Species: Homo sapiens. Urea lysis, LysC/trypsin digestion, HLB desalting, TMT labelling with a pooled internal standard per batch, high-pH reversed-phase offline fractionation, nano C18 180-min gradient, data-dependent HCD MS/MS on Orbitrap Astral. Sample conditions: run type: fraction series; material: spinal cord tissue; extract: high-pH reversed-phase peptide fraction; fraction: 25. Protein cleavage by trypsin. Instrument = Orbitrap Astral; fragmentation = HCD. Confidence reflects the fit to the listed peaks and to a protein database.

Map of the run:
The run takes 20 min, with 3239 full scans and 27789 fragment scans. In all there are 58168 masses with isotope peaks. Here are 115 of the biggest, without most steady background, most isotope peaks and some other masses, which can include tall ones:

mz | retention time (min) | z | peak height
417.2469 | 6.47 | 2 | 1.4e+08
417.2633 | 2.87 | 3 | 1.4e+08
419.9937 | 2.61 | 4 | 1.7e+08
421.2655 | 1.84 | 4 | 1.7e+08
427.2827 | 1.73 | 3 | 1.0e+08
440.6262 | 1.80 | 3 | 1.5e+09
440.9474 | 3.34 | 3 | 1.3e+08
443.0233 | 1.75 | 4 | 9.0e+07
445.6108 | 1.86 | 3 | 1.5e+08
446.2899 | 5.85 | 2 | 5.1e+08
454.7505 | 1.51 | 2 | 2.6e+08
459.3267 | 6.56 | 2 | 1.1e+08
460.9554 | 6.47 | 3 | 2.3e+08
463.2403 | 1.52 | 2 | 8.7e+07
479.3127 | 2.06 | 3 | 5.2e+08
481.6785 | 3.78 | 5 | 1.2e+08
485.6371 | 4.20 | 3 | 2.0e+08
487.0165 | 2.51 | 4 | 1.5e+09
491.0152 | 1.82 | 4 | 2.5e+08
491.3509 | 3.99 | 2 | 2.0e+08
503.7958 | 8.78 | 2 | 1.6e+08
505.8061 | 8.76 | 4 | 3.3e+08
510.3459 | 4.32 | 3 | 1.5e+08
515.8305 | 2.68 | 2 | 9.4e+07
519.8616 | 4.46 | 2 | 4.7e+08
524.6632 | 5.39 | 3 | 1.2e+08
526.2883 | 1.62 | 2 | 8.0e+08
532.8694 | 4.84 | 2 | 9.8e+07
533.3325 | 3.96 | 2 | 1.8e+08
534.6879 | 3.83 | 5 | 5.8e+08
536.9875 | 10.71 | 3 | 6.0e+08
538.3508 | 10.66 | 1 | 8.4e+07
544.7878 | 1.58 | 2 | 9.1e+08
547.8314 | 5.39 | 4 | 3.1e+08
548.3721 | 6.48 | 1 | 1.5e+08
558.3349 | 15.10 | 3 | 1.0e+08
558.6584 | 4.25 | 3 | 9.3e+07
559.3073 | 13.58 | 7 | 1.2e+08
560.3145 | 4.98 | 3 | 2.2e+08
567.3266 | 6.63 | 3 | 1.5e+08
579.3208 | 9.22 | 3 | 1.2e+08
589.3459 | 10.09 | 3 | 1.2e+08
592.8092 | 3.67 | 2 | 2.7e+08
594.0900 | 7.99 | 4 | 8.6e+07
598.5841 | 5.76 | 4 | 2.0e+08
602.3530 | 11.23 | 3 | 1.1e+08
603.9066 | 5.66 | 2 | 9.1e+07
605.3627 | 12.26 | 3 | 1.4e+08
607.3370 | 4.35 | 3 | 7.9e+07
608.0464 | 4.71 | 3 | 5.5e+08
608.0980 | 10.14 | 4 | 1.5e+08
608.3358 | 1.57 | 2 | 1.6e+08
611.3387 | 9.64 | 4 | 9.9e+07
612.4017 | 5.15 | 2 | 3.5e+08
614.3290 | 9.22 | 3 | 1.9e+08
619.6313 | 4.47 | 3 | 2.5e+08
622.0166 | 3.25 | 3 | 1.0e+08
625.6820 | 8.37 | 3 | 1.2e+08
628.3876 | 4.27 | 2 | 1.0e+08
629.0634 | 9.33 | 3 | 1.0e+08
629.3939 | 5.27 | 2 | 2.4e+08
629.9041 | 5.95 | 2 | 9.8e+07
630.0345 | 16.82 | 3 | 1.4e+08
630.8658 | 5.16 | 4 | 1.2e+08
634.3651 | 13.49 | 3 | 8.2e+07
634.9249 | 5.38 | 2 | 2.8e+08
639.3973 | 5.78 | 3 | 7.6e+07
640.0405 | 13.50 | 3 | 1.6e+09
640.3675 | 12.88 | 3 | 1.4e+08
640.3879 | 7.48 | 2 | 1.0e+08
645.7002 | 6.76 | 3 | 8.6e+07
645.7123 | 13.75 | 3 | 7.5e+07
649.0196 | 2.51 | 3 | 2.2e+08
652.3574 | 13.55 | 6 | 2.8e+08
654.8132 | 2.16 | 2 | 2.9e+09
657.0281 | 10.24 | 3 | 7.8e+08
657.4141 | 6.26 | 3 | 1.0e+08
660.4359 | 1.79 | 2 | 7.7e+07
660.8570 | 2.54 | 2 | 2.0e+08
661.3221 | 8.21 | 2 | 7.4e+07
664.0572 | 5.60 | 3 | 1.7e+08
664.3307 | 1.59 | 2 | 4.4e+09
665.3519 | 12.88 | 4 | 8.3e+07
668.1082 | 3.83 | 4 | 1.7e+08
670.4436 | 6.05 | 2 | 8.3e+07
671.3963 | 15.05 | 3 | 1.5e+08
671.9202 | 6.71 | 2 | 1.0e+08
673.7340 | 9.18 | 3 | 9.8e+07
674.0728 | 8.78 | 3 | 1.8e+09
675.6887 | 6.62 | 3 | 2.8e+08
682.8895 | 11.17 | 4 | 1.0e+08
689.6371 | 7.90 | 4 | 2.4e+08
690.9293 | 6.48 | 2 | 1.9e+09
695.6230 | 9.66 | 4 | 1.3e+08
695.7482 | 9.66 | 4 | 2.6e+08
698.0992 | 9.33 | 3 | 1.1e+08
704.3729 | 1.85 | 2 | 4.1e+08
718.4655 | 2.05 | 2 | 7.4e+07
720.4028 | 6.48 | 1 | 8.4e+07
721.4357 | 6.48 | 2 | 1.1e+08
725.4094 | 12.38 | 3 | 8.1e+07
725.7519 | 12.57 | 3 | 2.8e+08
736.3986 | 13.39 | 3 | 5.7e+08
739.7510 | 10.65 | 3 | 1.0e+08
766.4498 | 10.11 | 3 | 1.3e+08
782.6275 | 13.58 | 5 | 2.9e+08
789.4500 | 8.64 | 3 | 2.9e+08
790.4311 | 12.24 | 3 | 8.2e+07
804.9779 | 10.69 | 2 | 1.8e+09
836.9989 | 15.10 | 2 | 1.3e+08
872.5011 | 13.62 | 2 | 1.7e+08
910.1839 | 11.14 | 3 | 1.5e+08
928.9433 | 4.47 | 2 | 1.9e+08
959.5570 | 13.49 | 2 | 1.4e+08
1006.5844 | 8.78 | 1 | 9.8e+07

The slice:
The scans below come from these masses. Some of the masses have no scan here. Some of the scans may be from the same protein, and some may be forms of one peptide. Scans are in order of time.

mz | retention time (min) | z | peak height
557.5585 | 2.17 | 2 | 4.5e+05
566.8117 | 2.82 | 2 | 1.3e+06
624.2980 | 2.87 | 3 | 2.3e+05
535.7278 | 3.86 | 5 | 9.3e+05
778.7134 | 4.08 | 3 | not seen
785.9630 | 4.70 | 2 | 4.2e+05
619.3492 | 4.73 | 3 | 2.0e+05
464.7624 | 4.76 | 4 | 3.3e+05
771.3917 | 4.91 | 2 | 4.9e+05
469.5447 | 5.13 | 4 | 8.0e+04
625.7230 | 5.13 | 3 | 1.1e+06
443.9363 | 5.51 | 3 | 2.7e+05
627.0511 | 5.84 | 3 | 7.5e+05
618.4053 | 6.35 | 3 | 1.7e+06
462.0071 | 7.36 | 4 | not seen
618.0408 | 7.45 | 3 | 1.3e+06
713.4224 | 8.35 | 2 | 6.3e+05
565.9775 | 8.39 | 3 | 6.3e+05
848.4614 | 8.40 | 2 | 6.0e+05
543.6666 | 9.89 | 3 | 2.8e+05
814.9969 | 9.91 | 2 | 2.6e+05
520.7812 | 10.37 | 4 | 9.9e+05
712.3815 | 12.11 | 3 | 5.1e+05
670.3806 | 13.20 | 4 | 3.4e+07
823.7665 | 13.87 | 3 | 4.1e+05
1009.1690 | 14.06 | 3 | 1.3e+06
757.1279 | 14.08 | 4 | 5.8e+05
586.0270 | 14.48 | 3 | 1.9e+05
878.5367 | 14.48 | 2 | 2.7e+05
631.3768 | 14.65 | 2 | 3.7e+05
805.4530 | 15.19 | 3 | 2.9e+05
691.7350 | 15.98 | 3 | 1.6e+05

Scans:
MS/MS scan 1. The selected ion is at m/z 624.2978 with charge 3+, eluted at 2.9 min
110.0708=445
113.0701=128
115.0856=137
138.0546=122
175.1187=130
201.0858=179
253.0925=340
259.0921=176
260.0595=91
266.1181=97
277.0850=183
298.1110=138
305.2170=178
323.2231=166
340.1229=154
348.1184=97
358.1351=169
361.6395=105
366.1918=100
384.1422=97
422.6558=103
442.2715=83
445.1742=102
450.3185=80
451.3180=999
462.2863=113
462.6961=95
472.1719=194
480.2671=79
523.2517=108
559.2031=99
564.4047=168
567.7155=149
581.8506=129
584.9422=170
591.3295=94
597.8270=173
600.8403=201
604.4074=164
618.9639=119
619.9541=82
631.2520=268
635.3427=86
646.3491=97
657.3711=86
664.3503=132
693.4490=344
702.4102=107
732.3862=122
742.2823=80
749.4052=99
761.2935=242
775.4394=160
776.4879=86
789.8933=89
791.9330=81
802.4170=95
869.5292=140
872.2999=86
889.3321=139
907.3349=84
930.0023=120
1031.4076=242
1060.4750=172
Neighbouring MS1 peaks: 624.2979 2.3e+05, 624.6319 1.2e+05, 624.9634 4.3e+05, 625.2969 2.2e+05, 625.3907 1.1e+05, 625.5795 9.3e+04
Matched peaks: 451.3180 y1, 564.4047 y2, 693.4490 y3, 253.0925 b2, 340.1229 b3, 631.2520 b5, 889.3321 b7, 445.1742 b7++, 1031.4076 b9, 776.4879 y4-CH4SO, 742.2823 b6-H2O, 872.2999 b7-NH3, 472.1719 b8-NH3++, 110.0708 imm(H), 305.2170 intact tag
Top hit: DHSYQEEAAM(ox)ELK(tmtpro), 0.99
From: Myelin-oligodendrocyte glycoprotein (MOG, Q16653)

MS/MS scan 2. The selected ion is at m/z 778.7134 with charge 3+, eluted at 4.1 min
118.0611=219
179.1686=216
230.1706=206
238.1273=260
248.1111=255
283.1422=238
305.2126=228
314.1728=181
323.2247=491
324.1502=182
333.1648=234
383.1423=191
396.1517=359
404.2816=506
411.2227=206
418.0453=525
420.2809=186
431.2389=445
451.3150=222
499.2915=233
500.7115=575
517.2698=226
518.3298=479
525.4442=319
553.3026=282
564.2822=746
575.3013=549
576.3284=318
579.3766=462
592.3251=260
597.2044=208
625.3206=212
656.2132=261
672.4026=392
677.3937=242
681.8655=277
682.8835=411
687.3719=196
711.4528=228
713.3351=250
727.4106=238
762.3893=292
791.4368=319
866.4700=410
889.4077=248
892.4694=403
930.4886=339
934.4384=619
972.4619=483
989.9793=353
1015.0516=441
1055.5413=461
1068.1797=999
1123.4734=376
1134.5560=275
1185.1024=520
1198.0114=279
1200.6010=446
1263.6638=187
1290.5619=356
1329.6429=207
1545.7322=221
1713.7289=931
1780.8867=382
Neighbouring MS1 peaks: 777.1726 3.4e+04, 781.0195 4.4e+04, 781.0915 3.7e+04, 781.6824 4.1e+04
Matched peaks: 431.2389 y4, 625.3206 y6, 972.4619 y9, 404.2816 b1, 576.3284 b3, 762.3893 b5, 1134.5560 b9, 687.3719 b4-H2O, 930.4886 b7-H2O, 305.2126 intact tag
Top hit: (tmtpro)-VGDEGVSGEEVFAEHGGQAR, 0.90
From: Sarcoplasmic reticulum histidine-rich calcium-binding protein (HRC, P23327)

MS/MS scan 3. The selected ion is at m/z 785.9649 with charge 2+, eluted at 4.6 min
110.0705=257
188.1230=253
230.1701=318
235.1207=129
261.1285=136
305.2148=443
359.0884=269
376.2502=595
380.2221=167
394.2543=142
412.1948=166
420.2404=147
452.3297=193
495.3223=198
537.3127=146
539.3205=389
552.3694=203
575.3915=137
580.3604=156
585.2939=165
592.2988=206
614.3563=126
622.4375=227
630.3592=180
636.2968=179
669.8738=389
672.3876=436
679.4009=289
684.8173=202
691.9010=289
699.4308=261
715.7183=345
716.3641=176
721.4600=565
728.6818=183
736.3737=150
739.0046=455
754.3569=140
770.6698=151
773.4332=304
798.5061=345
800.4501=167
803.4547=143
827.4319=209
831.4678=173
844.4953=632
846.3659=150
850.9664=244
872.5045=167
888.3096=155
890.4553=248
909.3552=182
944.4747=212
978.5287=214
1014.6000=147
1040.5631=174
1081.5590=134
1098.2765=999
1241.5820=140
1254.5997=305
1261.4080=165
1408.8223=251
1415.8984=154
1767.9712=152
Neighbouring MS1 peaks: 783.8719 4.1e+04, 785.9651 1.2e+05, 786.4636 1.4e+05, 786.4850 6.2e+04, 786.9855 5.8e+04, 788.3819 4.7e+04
Matched peaks: 552.3694 y2, 699.4308 y3, 798.5061 y4, 376.2502 b1, 539.3205 b2, 773.4332 b4, 872.5045 b5, 1014.6000 y6-H2O, 110.0705 imm(H), 305.2148 intact tag
Top hit: (tmtpro)-AYPHVFTK(tmtpro), 0.98
From: Cytochrome b-c1 complex subunit 8 (UQCRQ, O14949)

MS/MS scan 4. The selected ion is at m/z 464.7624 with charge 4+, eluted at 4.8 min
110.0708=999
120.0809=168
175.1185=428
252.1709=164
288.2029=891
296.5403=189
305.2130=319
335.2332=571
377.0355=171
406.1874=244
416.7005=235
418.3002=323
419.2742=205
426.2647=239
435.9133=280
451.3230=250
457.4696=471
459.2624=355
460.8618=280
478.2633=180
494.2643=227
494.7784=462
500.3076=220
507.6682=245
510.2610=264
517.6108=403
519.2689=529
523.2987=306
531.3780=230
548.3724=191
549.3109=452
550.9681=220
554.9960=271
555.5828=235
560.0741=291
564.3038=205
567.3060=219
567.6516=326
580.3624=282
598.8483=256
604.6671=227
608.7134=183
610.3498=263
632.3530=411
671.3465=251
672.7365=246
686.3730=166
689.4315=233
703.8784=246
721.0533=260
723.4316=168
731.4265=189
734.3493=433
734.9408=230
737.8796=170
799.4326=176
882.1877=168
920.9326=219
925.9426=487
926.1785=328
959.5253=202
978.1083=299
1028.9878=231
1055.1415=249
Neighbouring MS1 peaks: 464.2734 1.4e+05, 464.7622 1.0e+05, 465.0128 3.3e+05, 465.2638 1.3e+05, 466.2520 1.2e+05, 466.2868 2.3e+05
Matched peaks: 175.1185 y1, 406.1874 y3, 519.2689 y4, 632.3530 y5, 731.4265 y6, 567.3060 y10++, 610.3498 b3, 723.4316 b4, 459.2624 b6++, 494.7784 b7++, 110.0708 imm(H), 120.0809 imm(F), 305.2130 intact tag
Top hit: (tmtpro)-SFALHGAHVILAC(cam)R, 0.99
From: WW domain-containing oxidoreductase (WWOX, Q9NZC7)

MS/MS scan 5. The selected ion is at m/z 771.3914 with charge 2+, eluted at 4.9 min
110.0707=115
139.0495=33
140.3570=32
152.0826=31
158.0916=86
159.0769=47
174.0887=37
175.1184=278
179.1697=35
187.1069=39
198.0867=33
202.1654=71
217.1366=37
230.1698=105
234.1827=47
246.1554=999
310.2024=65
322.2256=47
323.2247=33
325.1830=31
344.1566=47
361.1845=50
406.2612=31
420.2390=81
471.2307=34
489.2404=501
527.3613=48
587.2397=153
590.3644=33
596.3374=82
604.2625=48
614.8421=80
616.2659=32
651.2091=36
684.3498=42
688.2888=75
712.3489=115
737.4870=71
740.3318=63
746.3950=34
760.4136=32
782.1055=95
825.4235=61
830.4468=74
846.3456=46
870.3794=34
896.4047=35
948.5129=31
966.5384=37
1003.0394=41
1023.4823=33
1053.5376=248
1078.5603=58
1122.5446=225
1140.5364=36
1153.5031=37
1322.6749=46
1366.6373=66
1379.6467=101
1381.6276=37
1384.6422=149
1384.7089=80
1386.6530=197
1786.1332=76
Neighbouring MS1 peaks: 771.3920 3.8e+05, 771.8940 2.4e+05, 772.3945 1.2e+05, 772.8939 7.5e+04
Matched peaks: 175.1184 y1, 246.1554 y2, 361.1845 y3, 489.2404 y4, 604.2625 y5, 830.4468 y7, 1122.5446 y9, 420.2390 b1, 712.3489 b3, 825.4235 b4, 1053.5376 b6, 158.0916 y1-NH3, 344.1566 y3-NH3, 471.2307 y4-H2O, 587.2397 y5-NH3, 684.3498 a3
Top hit: (tmtpro)-DYELIDQDAR, 0.99
From: Annexin A2 (ANXA2, P07355)

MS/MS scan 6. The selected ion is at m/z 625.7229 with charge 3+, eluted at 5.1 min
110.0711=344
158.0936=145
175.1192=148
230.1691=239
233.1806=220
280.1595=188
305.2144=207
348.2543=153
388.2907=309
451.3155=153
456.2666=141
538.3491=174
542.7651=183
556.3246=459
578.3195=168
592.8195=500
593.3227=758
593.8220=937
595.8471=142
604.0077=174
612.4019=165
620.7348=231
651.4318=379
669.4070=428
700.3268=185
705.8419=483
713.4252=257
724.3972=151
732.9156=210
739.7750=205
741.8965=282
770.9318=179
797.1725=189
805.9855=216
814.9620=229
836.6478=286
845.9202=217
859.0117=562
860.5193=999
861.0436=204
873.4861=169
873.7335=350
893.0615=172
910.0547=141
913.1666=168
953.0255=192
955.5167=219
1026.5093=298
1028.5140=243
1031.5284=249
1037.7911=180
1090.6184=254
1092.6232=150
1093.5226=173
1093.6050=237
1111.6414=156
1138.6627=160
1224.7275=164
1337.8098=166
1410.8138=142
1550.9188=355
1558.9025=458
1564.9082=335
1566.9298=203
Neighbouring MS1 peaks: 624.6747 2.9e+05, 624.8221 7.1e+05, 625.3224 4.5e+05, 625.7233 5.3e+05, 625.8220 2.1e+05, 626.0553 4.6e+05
Matched peaks: 451.3155 y1, 538.3491 y2, 651.4318 y3, 1111.6414 b4, 556.3246 b4++, 1224.7275 b5, 1337.8098 b6, 669.4070 b6++, 305.2144 intact tag
Top hit: (tmtpro)-K(tmtpro)NEMLLSK(tmtpro), 0.85; (tmtpro)-EMK(tmtpro)NLLSK(tmtpro), 0.05
Different peptides fit this precursor.
From: Coiled-coil domain-containing protein 93 (CCDC93, Q567U6)

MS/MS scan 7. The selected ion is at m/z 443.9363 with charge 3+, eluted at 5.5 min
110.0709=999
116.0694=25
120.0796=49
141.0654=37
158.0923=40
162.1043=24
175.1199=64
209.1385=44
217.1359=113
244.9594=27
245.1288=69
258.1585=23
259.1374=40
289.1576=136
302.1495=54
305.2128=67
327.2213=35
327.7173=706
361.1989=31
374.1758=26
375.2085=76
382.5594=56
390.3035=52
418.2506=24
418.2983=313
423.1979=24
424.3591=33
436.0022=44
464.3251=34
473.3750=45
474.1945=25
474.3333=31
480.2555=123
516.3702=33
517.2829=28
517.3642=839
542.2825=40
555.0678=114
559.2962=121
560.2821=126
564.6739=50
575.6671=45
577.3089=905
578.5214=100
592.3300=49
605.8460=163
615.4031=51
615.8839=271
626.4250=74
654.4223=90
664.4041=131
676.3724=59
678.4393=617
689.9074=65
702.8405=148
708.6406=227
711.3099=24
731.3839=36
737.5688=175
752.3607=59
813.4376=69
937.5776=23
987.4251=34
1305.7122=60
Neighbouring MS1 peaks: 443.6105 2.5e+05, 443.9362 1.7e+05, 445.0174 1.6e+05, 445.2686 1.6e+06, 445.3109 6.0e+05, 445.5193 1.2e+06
Matched peaks: 175.1199 y1, 480.2555 y4, 577.3089 y5, 289.1576 y5++, 676.3724 y6, 813.4376 y7, 418.2983 b1, 517.3642 b2, 654.4223 b3, 327.7173 b3++, 158.0923 y1-NH3, 258.1585 y2-H2O, 259.1374 y2-NH3, 559.2962 y5-H2O, 560.2821 y5-NH3, 390.3035 a1, 626.4250 a3, 245.1288 int PF, 302.1495 int PFG, 110.0709 imm(H), 120.0796 imm(F), 305.2128 intact tag
Top hit: (tmtpro)-IVHVPFGTR, 0.99
From: Biotin--protein ligase (HLCS, P50747)

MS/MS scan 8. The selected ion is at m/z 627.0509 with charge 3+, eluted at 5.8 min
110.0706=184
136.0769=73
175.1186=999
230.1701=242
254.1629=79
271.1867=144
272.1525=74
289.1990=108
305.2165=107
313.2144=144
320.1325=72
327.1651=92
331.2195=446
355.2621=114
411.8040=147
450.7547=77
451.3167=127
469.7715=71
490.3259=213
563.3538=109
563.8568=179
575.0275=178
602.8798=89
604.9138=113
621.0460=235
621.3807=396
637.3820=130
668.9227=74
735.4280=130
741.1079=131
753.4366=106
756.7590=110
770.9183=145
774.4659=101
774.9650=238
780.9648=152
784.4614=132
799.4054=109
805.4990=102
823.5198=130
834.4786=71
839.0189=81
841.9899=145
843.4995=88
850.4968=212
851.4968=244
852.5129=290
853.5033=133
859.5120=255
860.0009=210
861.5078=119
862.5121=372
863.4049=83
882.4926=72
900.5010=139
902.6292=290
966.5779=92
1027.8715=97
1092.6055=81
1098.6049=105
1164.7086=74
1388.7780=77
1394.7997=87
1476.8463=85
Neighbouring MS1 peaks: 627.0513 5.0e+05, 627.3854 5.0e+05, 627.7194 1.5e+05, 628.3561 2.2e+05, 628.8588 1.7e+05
Matched peaks: 175.1186 y1, 331.2195 y2, 272.1525 y4++, 753.4366 y6, 900.5010 y7, 450.7547 y7++, 490.3259 b3++, 563.8568 b4++, 668.9227 b6++, 774.9650 b8++, 735.4280 y6-H2O, 882.4926 y7-H2O, 621.0460 p-H2O+++, 621.3807 p-NH3+++
Top hit: (tmtpro)-K(tmtpro)IEFPLPDRR, 0.95
From: 26S proteasome regulatory subunit 6B (PSMC4, P43686)

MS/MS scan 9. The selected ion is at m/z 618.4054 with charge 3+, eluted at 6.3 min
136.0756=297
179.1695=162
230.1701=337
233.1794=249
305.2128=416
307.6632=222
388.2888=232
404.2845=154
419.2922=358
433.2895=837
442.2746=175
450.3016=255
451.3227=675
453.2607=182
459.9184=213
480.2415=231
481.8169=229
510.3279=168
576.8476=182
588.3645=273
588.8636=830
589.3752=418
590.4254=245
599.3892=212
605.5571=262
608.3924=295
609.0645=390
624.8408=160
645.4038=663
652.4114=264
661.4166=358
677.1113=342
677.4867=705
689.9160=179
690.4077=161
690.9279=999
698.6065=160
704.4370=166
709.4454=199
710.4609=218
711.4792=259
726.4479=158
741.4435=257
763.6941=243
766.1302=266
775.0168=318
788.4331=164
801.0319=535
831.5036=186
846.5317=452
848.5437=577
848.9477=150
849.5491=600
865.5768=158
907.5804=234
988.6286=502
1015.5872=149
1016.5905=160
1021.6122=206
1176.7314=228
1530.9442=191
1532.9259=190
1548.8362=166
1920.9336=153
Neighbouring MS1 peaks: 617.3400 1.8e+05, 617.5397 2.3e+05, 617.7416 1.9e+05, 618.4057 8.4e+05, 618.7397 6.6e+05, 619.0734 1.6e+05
Matched peaks: 451.3227 y1, 677.4867 y3, 988.6286 y6, 865.5768 b2, 433.2895 b2++, 481.8169 b3++, 1176.7314 b5, 588.8636 b5++, 645.4038 b6++, 848.5437 b2-NH3, 305.2128 intact tag, 849.5491 b2-NH3 isotope
Top hit: (tmtpro)-QK(tmtpro)PVDLLK(tmtpro), 0.90
From: 1-phosphatidylinositol 4,5-bisphosphate phosphodiesterase gamma-2 (PLCG2, P16885)

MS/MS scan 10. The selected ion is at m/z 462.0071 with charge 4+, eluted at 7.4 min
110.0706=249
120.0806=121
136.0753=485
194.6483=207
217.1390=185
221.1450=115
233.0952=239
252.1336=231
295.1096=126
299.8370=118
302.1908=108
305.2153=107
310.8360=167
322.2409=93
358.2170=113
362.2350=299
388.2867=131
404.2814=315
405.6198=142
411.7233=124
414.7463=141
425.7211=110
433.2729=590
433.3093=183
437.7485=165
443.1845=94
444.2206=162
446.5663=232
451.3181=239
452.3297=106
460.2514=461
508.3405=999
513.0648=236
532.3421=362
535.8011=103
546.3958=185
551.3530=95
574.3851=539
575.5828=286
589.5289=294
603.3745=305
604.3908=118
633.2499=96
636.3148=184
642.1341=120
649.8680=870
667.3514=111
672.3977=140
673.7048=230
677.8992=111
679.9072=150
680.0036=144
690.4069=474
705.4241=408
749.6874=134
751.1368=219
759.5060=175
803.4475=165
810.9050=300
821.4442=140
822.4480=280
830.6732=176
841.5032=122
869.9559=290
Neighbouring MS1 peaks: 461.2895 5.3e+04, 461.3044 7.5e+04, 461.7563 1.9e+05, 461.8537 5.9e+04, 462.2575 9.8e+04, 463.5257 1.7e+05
Matched peaks: 451.3181 y1, 508.3405 y2, 822.4480 y5, 411.7233 y5++, 460.2514 y6++, 362.2350 b1, 574.3851 b3, 705.4241 b4, 433.3093 a2, 546.3958 a3, 252.1336 int GPP, 136.0753 imm(Y), 305.2153 intact tag
Top hit: (tmtpro)-GVLMYGPPGC(cam)GK(tmtpro) picked at isotope +1, 0.99
From: 26S proteasome regulatory subunit 6B (PSMC4, P43686)

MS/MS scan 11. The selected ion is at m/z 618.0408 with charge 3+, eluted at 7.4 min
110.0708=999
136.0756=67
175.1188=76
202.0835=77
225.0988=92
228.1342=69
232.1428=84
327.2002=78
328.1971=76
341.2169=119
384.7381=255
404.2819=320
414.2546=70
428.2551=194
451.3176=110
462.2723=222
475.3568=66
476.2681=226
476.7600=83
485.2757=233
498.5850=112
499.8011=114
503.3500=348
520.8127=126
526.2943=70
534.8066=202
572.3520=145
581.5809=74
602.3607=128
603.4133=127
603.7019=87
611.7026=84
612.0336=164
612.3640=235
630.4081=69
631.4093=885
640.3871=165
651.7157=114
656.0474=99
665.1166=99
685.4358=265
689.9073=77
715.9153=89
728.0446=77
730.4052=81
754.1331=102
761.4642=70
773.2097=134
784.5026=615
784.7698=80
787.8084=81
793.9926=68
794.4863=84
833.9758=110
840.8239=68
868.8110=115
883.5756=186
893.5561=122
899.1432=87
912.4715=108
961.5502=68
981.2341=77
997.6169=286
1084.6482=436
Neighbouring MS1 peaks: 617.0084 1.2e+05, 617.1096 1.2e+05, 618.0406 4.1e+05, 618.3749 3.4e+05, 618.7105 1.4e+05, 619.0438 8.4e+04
Matched peaks: 175.1188 y1, 232.1428 y2, 572.3520 y5, 685.4358 y6, 784.5026 y7, 883.5756 y8, 997.6169 y9, 1084.6482 y10, 404.2819 b1, 503.3500 b2, 631.4093 b3, 384.7381 b4++, 428.2551 b5++, 485.2757 b6++, 534.8066 b7++, 328.1971 y3-NH3, 715.9153 y13-H2O++, 476.2681 b6-H2O++, 476.7600 b6-NH3++, 526.2943 b7-NH3++, 475.3568 a2, 603.4133 a3, 612.0336 p-H2O+++, 612.3640 p-NH3+++, 202.0835 int SN, 225.0988 int HS, 228.1342 int VQ, 327.2002 int VIN, 341.2169 int INL, 110.0708 imm(H)
Top hit: (tmtpro)-VVQHSNVVINLIGR, 0.99
From: NADH dehydrogenase [ubiquinone] 1 alpha subcomplex subunit 9, mitochondrial (NDUFA9, Q16795)

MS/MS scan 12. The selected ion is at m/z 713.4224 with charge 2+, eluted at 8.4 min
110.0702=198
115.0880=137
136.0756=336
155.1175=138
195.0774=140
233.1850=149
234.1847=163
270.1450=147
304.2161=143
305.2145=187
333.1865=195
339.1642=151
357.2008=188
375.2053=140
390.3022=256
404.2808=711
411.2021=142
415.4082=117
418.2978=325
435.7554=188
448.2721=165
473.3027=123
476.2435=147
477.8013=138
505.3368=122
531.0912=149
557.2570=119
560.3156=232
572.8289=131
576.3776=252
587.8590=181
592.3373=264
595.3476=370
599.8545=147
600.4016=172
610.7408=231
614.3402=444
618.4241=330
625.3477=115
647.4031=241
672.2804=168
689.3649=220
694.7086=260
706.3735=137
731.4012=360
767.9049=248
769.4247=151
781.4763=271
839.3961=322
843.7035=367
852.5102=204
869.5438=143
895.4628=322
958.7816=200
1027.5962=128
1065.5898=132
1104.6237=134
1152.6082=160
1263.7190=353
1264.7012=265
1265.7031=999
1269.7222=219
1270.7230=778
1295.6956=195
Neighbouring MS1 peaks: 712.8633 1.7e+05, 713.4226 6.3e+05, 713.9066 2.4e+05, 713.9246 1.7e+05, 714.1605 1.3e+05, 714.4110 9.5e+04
Matched peaks: 333.1865 y3, 895.4628 y8, 418.2978 b1, 781.4763 b4, 852.5102 b5, 600.4016 b3-H2O, 390.3022 a1, 136.0756 imm(Y), 305.2145 intact tag
Top hit: (tmtpro)-LISYAQLTGR, 0.99
From: von Willebrand factor A domain-containing protein 5A (VWA5A, O00534)

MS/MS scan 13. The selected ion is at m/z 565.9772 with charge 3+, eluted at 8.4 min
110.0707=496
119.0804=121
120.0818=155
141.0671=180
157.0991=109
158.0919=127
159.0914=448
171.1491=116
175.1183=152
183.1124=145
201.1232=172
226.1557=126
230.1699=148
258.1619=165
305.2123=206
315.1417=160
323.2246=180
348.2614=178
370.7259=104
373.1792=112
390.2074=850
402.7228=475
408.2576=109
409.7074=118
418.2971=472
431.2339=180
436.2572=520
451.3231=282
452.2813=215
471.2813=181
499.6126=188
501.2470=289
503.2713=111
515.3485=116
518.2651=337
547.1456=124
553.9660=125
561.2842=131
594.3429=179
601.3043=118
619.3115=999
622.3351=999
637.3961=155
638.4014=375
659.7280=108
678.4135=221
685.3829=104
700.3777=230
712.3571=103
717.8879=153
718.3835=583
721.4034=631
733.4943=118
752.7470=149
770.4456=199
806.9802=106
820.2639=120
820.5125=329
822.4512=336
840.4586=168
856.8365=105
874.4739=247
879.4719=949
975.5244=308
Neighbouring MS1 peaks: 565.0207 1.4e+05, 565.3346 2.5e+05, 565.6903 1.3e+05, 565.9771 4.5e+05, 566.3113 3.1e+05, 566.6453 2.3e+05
Matched peaks: 175.1183 y1, 390.2074 y4, 518.2651 y5, 619.3115 y6, 718.3835 y7, 874.4739 y9, 975.5244 y10, 436.2572 b1, 622.3351 b2, 721.4034 b3, 822.4512 b4, 879.4719 b5, 158.0919 y1-NH3, 373.1792 y4-NH3, 501.2470 y5-NH3, 601.3043 y6-H2O, 700.3777 y7-H2O, 408.2576 a1, 594.3429 a2, 183.1124 int VT-H2O, 201.1232 int VT, 159.0914 imm(W), 305.2123 intact tag
Top hit: (tmtpro)-MWVTGVVTQGASR, 0.99
From: Lactadherin (MFGE8, Q08431)

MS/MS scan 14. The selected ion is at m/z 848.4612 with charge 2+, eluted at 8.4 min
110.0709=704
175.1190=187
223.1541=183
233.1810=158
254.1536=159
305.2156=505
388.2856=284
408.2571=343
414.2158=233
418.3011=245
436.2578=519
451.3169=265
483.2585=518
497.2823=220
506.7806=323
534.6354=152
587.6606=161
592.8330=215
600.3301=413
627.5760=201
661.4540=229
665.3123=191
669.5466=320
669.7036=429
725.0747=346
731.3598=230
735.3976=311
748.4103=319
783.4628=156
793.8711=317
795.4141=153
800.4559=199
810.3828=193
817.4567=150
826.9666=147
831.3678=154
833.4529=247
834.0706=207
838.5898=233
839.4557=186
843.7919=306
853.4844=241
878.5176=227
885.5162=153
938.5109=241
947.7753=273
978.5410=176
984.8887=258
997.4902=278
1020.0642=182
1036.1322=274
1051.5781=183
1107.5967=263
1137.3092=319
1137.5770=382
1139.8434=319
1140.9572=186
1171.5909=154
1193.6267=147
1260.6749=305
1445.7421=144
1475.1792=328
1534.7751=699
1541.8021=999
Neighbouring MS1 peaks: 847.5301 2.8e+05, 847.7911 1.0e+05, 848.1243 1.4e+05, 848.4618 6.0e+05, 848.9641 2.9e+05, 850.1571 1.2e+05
Matched peaks: 175.1190 y1, 817.4567 y8, 1260.6749 y12, 436.2578 b1, 978.5410 b6, 408.2571 a1, 839.4557 p-H2O++, 305.2156 intact tag
Top hit: (tmtpro)-MWVTGVVTQGASR, 0.90
From: Lactadherin (MFGE8, Q08431)

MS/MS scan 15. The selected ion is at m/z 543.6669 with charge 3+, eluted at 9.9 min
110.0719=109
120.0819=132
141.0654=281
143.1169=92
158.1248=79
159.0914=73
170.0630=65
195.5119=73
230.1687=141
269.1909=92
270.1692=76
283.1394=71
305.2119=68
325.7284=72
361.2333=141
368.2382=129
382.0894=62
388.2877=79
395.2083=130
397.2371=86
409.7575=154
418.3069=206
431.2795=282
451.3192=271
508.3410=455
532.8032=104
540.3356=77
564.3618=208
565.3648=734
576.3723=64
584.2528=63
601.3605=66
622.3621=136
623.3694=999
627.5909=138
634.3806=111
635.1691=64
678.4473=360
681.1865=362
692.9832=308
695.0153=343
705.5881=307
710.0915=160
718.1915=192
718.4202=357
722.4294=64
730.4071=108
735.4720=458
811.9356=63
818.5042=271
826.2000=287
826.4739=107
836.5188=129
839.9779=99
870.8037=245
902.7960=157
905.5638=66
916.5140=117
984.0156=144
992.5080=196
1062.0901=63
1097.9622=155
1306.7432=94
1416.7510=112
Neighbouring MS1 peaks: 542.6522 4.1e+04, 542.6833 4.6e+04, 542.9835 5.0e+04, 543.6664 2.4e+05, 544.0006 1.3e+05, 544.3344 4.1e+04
Matched peaks: 451.3192 y1, 508.3410 y2, 623.3694 y3, 722.4294 y4, 397.2371 y5++, 565.3648 b2, 678.4473 b3, 735.4720 b4, 836.5188 b5, 818.5042 b5-H2O, 120.0819 imm(F), 305.2119 intact tag
Top hit: (tmtpro)-LFIGTAVDGK(tmtpro), 0.99
From: Plexin-A2 (PLXNA2, O75051)

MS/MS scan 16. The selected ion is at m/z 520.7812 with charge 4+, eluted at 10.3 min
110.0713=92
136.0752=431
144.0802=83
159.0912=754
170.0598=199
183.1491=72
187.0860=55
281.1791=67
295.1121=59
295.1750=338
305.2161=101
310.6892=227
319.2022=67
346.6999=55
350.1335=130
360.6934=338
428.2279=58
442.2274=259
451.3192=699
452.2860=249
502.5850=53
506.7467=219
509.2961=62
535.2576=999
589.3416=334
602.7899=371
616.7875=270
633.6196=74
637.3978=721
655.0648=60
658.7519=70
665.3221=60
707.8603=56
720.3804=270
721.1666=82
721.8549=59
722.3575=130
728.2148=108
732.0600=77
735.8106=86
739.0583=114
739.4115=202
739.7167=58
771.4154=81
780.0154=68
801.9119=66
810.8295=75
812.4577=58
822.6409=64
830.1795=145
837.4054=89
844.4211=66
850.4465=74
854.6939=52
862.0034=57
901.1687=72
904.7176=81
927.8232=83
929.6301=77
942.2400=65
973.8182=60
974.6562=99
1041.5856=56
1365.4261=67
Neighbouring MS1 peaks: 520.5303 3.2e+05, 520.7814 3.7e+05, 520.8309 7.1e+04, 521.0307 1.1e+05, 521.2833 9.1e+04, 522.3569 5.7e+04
Matched peaks: 451.3192 y1, 637.3978 y2, 319.2022 y2++, 452.2860 b1, 589.3416 b2, 295.1750 b2++, 720.3804 b3, 360.6934 b3++, 442.2274 b4++, 506.7467 b5++, 535.2576 b6++, 616.7875 b7++, 665.3221 b8++, 721.8549 b9++, 310.6892 y2-NH3++, 295.1121 int MY, 350.1335 int YEG, 110.0713 imm(H), 136.0752 imm(Y), 159.0912 imm(W), 305.2161 intact tag, 722.3575 b9++ isotope
Top hit: (tmtpro)-FHMYEGYPLWK(tmtpro) picked at isotope +1, 0.99
From: Purine nucleoside phosphorylase (PNP, P00491)

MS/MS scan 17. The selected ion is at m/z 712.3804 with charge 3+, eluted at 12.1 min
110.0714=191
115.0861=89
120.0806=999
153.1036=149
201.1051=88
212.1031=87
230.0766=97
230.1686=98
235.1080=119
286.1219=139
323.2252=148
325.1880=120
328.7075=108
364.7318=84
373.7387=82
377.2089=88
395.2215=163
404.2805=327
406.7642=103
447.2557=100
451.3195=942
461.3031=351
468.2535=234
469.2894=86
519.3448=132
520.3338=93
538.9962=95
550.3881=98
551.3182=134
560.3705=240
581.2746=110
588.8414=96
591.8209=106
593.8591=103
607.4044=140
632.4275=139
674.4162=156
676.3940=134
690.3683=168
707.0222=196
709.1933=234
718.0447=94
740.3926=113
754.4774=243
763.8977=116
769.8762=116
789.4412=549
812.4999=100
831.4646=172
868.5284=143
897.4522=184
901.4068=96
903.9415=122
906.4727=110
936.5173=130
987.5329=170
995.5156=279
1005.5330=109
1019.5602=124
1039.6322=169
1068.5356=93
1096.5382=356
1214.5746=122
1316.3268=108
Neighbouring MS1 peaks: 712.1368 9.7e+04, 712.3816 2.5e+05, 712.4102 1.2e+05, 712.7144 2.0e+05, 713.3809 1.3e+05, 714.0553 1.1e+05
Matched peaks: 451.3195 y1, 550.3881 y2, 607.4044 y3, 754.4774 y4, 404.2805 b1, 461.3031 b2, 560.3705 b3, 674.4162 b4, 789.4412 b5, 936.5173 b6, 1096.5382 b7, 230.0766 int ND, 286.1219 int PMG, 120.0806 imm(F)
Top hit: (tmtpro)-VGVNDFC(cam)PMGFGVK(tmtpro), 0.99
From: Biglycan (BGN, P21810)

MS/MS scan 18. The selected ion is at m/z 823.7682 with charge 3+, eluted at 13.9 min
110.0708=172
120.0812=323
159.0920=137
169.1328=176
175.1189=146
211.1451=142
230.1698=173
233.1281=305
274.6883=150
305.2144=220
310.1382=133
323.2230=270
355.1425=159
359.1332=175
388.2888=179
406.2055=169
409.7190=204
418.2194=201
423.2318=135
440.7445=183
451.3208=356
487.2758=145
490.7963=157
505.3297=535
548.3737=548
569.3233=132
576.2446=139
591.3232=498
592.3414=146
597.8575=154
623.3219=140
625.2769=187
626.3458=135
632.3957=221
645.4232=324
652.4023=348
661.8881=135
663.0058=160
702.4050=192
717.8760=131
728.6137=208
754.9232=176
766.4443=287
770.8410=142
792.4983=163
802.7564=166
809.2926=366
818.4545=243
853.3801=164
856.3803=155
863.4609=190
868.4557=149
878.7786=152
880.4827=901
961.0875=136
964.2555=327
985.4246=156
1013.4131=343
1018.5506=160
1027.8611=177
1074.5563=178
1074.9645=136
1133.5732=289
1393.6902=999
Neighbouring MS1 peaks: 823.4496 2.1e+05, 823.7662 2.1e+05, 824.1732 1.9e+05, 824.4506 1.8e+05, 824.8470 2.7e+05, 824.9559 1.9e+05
Matched peaks: 175.1189 y1, 423.2318 y3, 591.3232 y5, 818.4545 y7, 1133.5732 y9, 1393.6902 y11, 505.3297 b2, 652.4023 b3, 766.4443 b4, 880.4827 b5, 406.2055 y3-NH3, 863.4609 b5-NH3, 576.2446 int PYWE, 120.0812 imm(F), 159.0920 imm(W), 305.2144 intact tag
Top hit: (tmtpro)-SLFNNPVPYWEVQPATFR, 0.99
From: Biglycan (BGN, P21810)

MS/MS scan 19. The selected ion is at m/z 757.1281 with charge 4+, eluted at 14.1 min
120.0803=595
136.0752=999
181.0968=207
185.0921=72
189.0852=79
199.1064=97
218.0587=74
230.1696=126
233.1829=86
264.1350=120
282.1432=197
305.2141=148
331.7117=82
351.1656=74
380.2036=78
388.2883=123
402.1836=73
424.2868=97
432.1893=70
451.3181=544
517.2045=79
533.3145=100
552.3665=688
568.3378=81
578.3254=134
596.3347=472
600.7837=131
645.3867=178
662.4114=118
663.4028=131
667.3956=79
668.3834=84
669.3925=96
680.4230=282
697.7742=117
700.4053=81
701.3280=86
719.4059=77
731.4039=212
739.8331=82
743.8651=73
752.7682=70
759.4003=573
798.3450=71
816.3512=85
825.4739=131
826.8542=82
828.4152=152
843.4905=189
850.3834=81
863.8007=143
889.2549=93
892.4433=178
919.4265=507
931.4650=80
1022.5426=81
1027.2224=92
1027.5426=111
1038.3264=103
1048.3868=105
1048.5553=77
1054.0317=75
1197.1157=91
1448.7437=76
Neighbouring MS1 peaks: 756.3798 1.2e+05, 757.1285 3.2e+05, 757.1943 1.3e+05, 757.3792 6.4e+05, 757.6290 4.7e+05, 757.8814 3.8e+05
Matched peaks: 451.3181 y1, 552.3665 y2, 680.4230 y3, 843.4905 y4, 1054.0317 y16++, 596.3347 b3, 759.4003 b4, 919.4265 b5, 662.4114 y3-H2O, 663.4028 y3-NH3, 331.7117 y3-H2O++, 825.4739 y4-H2O, 578.3254 b3-H2O, 424.2868 a1, 568.3378 a3, 731.4039 a4, 181.0968 int PT-H2O, 189.0852 int ST, 199.1064 int PT, 218.0587 int C(cam)G, 432.1893 int TC(cam)GI, 517.2045 int PTTC(cam)G, 120.0803 imm(F), 136.0752 imm(Y), 305.2141 intact tag
Top hit: (tmtpro)-FGSYC(cam)PTTC(cam)GIADFLSTYQTK(tmtpro), 0.90
From: Fibrinogen gamma chain (FGG, P02679)

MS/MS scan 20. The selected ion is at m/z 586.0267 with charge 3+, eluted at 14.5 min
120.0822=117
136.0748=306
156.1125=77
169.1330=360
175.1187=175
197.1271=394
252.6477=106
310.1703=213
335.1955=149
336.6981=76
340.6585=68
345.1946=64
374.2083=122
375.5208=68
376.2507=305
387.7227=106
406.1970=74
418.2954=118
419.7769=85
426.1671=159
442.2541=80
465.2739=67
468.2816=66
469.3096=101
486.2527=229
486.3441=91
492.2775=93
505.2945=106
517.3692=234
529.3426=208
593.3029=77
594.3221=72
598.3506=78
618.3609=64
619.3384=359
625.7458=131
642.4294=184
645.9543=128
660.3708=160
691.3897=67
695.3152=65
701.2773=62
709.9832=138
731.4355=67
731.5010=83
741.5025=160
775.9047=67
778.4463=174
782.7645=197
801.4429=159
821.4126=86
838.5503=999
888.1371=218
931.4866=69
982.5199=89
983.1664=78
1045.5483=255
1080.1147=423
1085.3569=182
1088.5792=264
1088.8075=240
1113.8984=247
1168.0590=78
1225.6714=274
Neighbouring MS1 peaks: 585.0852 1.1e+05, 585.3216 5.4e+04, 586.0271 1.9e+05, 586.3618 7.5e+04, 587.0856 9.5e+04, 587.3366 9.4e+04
Matched peaks: 175.1187 y1, 529.3426 y5, 642.4294 y6, 741.5025 y7, 838.5503 y8, 419.7769 y8++, 469.3096 y9++, 376.2507 b1, 505.2945 b2, 619.3384 b3, 801.4429 b5-H2O
Top hit: (tmtpro)-AENLSVPVIGALLR, 0.99
From: Lysophospholipid acyltransferase LPCAT4 (LPCAT4, Q643R3)

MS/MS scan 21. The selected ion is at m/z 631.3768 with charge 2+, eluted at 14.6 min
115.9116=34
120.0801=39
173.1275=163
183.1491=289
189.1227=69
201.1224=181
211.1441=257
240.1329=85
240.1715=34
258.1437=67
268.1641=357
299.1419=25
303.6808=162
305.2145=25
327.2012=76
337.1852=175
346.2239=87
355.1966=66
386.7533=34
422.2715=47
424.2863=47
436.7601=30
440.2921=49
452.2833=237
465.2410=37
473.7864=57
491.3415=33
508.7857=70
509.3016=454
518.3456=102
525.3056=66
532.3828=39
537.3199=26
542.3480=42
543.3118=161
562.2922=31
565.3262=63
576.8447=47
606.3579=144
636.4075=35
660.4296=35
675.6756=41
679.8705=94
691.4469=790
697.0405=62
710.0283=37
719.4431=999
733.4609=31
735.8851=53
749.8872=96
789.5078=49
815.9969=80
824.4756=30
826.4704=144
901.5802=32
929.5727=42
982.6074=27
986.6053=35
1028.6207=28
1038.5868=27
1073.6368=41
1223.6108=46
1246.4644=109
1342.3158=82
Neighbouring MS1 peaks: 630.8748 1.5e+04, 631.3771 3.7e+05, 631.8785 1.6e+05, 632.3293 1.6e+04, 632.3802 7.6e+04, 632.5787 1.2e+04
Matched peaks: 189.1227 y2, 543.3118 y6, 452.2833 b1, 509.3016 b2, 606.3579 b3, 719.4431 b4, 929.5727 b6, 986.6053 b7, 1073.6368 b8, 258.1437 y3-H2O, 525.3056 y6-H2O, 424.2863 a1, 691.4469 a4, 901.5802 a6, 268.1641 int GPI, 355.1966 int PLGS, 120.0801 imm(F), 305.2145 intact tag
Top hit: (tmtpro)-FGPIPLGSLG, 0.99
From: NADH dehydrogenase [ubiquinone] 1 alpha subcomplex subunit 9, mitochondrial (NDUFA9, Q16795)

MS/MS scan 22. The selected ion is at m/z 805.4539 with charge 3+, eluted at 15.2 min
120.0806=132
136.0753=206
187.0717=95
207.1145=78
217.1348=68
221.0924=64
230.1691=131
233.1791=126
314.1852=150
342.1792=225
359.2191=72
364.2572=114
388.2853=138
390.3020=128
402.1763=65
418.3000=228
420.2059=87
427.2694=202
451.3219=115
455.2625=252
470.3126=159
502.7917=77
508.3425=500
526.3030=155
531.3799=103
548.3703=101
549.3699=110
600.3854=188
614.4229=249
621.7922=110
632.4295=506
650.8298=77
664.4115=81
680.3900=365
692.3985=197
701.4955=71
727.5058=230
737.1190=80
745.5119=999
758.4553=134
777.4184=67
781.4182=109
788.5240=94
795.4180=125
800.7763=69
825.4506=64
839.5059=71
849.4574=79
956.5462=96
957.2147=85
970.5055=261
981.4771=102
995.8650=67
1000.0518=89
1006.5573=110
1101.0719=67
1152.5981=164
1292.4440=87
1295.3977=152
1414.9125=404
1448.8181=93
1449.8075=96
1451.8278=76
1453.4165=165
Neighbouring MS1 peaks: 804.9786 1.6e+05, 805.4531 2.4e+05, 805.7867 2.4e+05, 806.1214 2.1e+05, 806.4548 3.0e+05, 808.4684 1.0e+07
Matched peaks: 451.3219 y1, 508.3425 y2, 680.3900 y4, 795.4180 y5, 981.4771 y7, 418.3000 b1, 531.3799 b2, 632.4295 b3, 745.5119 b4, 777.4184 y5-H2O, 614.4229 b3-H2O, 727.5058 b4-H2O, 390.3020 a1, 187.0717 int GE, 221.0924 int YG, 342.1792 int PPF, 455.2625 int IPPF, 526.3030 int PPFLA, 120.0806 imm(F), 136.0753 imm(Y)
Top hit: (tmtpro)-IITIPPFLAYGEDGDGK(tmtpro), 0.99
From: Peptidyl-prolyl cis-trans isomerase FKBP9 (FKBP9, O95302)

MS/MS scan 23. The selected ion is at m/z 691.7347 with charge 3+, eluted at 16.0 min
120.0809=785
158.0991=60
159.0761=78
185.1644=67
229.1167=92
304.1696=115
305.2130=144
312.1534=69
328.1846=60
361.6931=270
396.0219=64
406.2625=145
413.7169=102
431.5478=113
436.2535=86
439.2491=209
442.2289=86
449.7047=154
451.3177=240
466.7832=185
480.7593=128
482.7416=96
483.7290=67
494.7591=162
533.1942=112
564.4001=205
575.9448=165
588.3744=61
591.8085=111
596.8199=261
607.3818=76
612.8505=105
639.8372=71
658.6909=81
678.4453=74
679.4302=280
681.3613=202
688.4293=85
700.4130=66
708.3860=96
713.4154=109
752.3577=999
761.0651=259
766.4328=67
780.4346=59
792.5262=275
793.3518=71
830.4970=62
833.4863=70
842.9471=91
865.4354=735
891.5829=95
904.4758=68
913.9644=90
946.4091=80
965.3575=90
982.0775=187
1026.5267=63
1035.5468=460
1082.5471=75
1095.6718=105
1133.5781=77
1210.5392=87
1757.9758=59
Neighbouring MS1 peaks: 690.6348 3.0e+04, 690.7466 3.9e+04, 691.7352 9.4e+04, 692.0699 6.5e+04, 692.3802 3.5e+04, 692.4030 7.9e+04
Matched peaks: 451.3177 y1, 564.4001 y2, 679.4302 y3, 891.5829 y5, 1095.6718 y7, 406.2625 b1, 752.3577 b4, 865.4354 b5, 1035.5468 b7, 229.1167 int LD, 328.1846 int VLD, 120.0809 imm(F), 305.2130 intact tag
Top hit: (tmtpro)-TEC(cam)GLLGFVLDLK(tmtpro), 0.99
From: Plasma membrane calcium-transporting ATPase 2 (ATP2B2, Q01814)

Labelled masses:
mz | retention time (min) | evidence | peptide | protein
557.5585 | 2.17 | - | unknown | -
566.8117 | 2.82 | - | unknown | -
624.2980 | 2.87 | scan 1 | DHSYQEEAAM(ox)ELK(tmtpro) | MOG
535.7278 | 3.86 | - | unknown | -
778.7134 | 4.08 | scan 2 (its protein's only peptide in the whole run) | (tmtpro)-VGDEGVSGEEVFAEHGGQAR | HRC (rests on one peptide)
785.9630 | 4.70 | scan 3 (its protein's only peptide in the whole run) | (tmtpro)-AYPHVFTK(tmtpro) | UQCRQ (rests on one peptide)
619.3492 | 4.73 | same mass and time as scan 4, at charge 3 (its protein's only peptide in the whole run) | (tmtpro)-SFALHGAHVILAC(cam)R | WWOX (rests on one peptide)
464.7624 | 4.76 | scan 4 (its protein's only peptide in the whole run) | (tmtpro)-SFALHGAHVILAC(cam)R | WWOX (rests on one peptide)
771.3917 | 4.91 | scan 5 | (tmtpro)-DYELIDQDAR | ANXA2
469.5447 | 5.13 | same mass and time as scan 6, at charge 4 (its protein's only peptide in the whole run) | (tmtpro)-K(tmtpro)NEMLLSK(tmtpro) | CCDC93 (rests on one peptide)
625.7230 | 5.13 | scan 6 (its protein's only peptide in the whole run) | (tmtpro)-K(tmtpro)NEMLLSK(tmtpro) | CCDC93 (rests on one peptide)
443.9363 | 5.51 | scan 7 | (tmtpro)-IVHVPFGTR | HLCS
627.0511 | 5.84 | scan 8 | (tmtpro)-K(tmtpro)IEFPLPDRR | PSMC4
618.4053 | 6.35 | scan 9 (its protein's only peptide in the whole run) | (tmtpro)-QK(tmtpro)PVDLLK(tmtpro) | PLCG2 (rests on one peptide)
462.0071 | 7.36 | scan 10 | (tmtpro)-GVLMYGPPGC(cam)GK(tmtpro) picked at isotope +1 | PSMC4
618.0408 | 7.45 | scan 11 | (tmtpro)-VVQHSNVVINLIGR | NDUFA9
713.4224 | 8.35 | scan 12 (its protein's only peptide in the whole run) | (tmtpro)-LISYAQLTGR | VWA5A (rests on one peptide)
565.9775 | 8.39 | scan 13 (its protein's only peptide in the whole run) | (tmtpro)-MWVTGVVTQGASR | MFGE8 (rests on one peptide)
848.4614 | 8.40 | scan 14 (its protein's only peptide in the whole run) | (tmtpro)-MWVTGVVTQGASR | MFGE8 (rests on one peptide)
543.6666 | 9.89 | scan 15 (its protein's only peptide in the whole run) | (tmtpro)-LFIGTAVDGK(tmtpro) | PLXNA2 (rests on one peptide)
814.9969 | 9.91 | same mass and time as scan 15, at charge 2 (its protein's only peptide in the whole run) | (tmtpro)-LFIGTAVDGK(tmtpro) | PLXNA2 (rests on one peptide)
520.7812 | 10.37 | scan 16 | (tmtpro)-FHMYEGYPLWK(tmtpro) picked at isotope +1 | PNP
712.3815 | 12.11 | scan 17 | (tmtpro)-VGVNDFC(cam)PMGFGVK(tmtpro) | BGN
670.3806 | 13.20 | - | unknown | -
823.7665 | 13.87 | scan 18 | (tmtpro)-SLFNNPVPYWEVQPATFR | BGN
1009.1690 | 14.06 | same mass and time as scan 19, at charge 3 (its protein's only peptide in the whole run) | (tmtpro)-FGSYC(cam)PTTC(cam)GIADFLSTYQTK(tmtpro) | FGG (rests on one peptide)
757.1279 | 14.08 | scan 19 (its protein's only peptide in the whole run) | (tmtpro)-FGSYC(cam)PTTC(cam)GIADFLSTYQTK(tmtpro) | FGG (rests on one peptide)
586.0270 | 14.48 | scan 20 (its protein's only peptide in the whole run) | (tmtpro)-AENLSVPVIGALLR | LPCAT4 (rests on one peptide)
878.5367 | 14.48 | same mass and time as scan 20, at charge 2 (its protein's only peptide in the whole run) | (tmtpro)-AENLSVPVIGALLR | LPCAT4 (rests on one peptide)
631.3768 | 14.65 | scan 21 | (tmtpro)-FGPIPLGSLG | NDUFA9
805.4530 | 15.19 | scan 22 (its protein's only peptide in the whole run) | (tmtpro)-IITIPPFLAYGEDGDGK(tmtpro) | FKBP9 (rests on one peptide)
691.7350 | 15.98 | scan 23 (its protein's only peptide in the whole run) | (tmtpro)-TEC(cam)GLLGFVLDLK(tmtpro) | ATP2B2 (rests on one peptide)

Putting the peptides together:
- Scans 8 and 10: 2 peptides of 26S proteasome regulatory subunit 6B (PSMC4, P43686). These scans cover residues 201-212 and 330-339 of its 418 residues.
- Scans 11 and 21: 2 peptides of NADH dehydrogenase [ubiquinone] 1 alpha subcomplex subunit 9, mitochondrial (NDUFA9, Q16795). These scans cover residues 119-132 and 223-232 of its 377 residues.
- Scans 17 and 18: 2 peptides of Biglycan (BGN, P21810). These scans cover residues 315-328 and 336-353 of its 368 residues.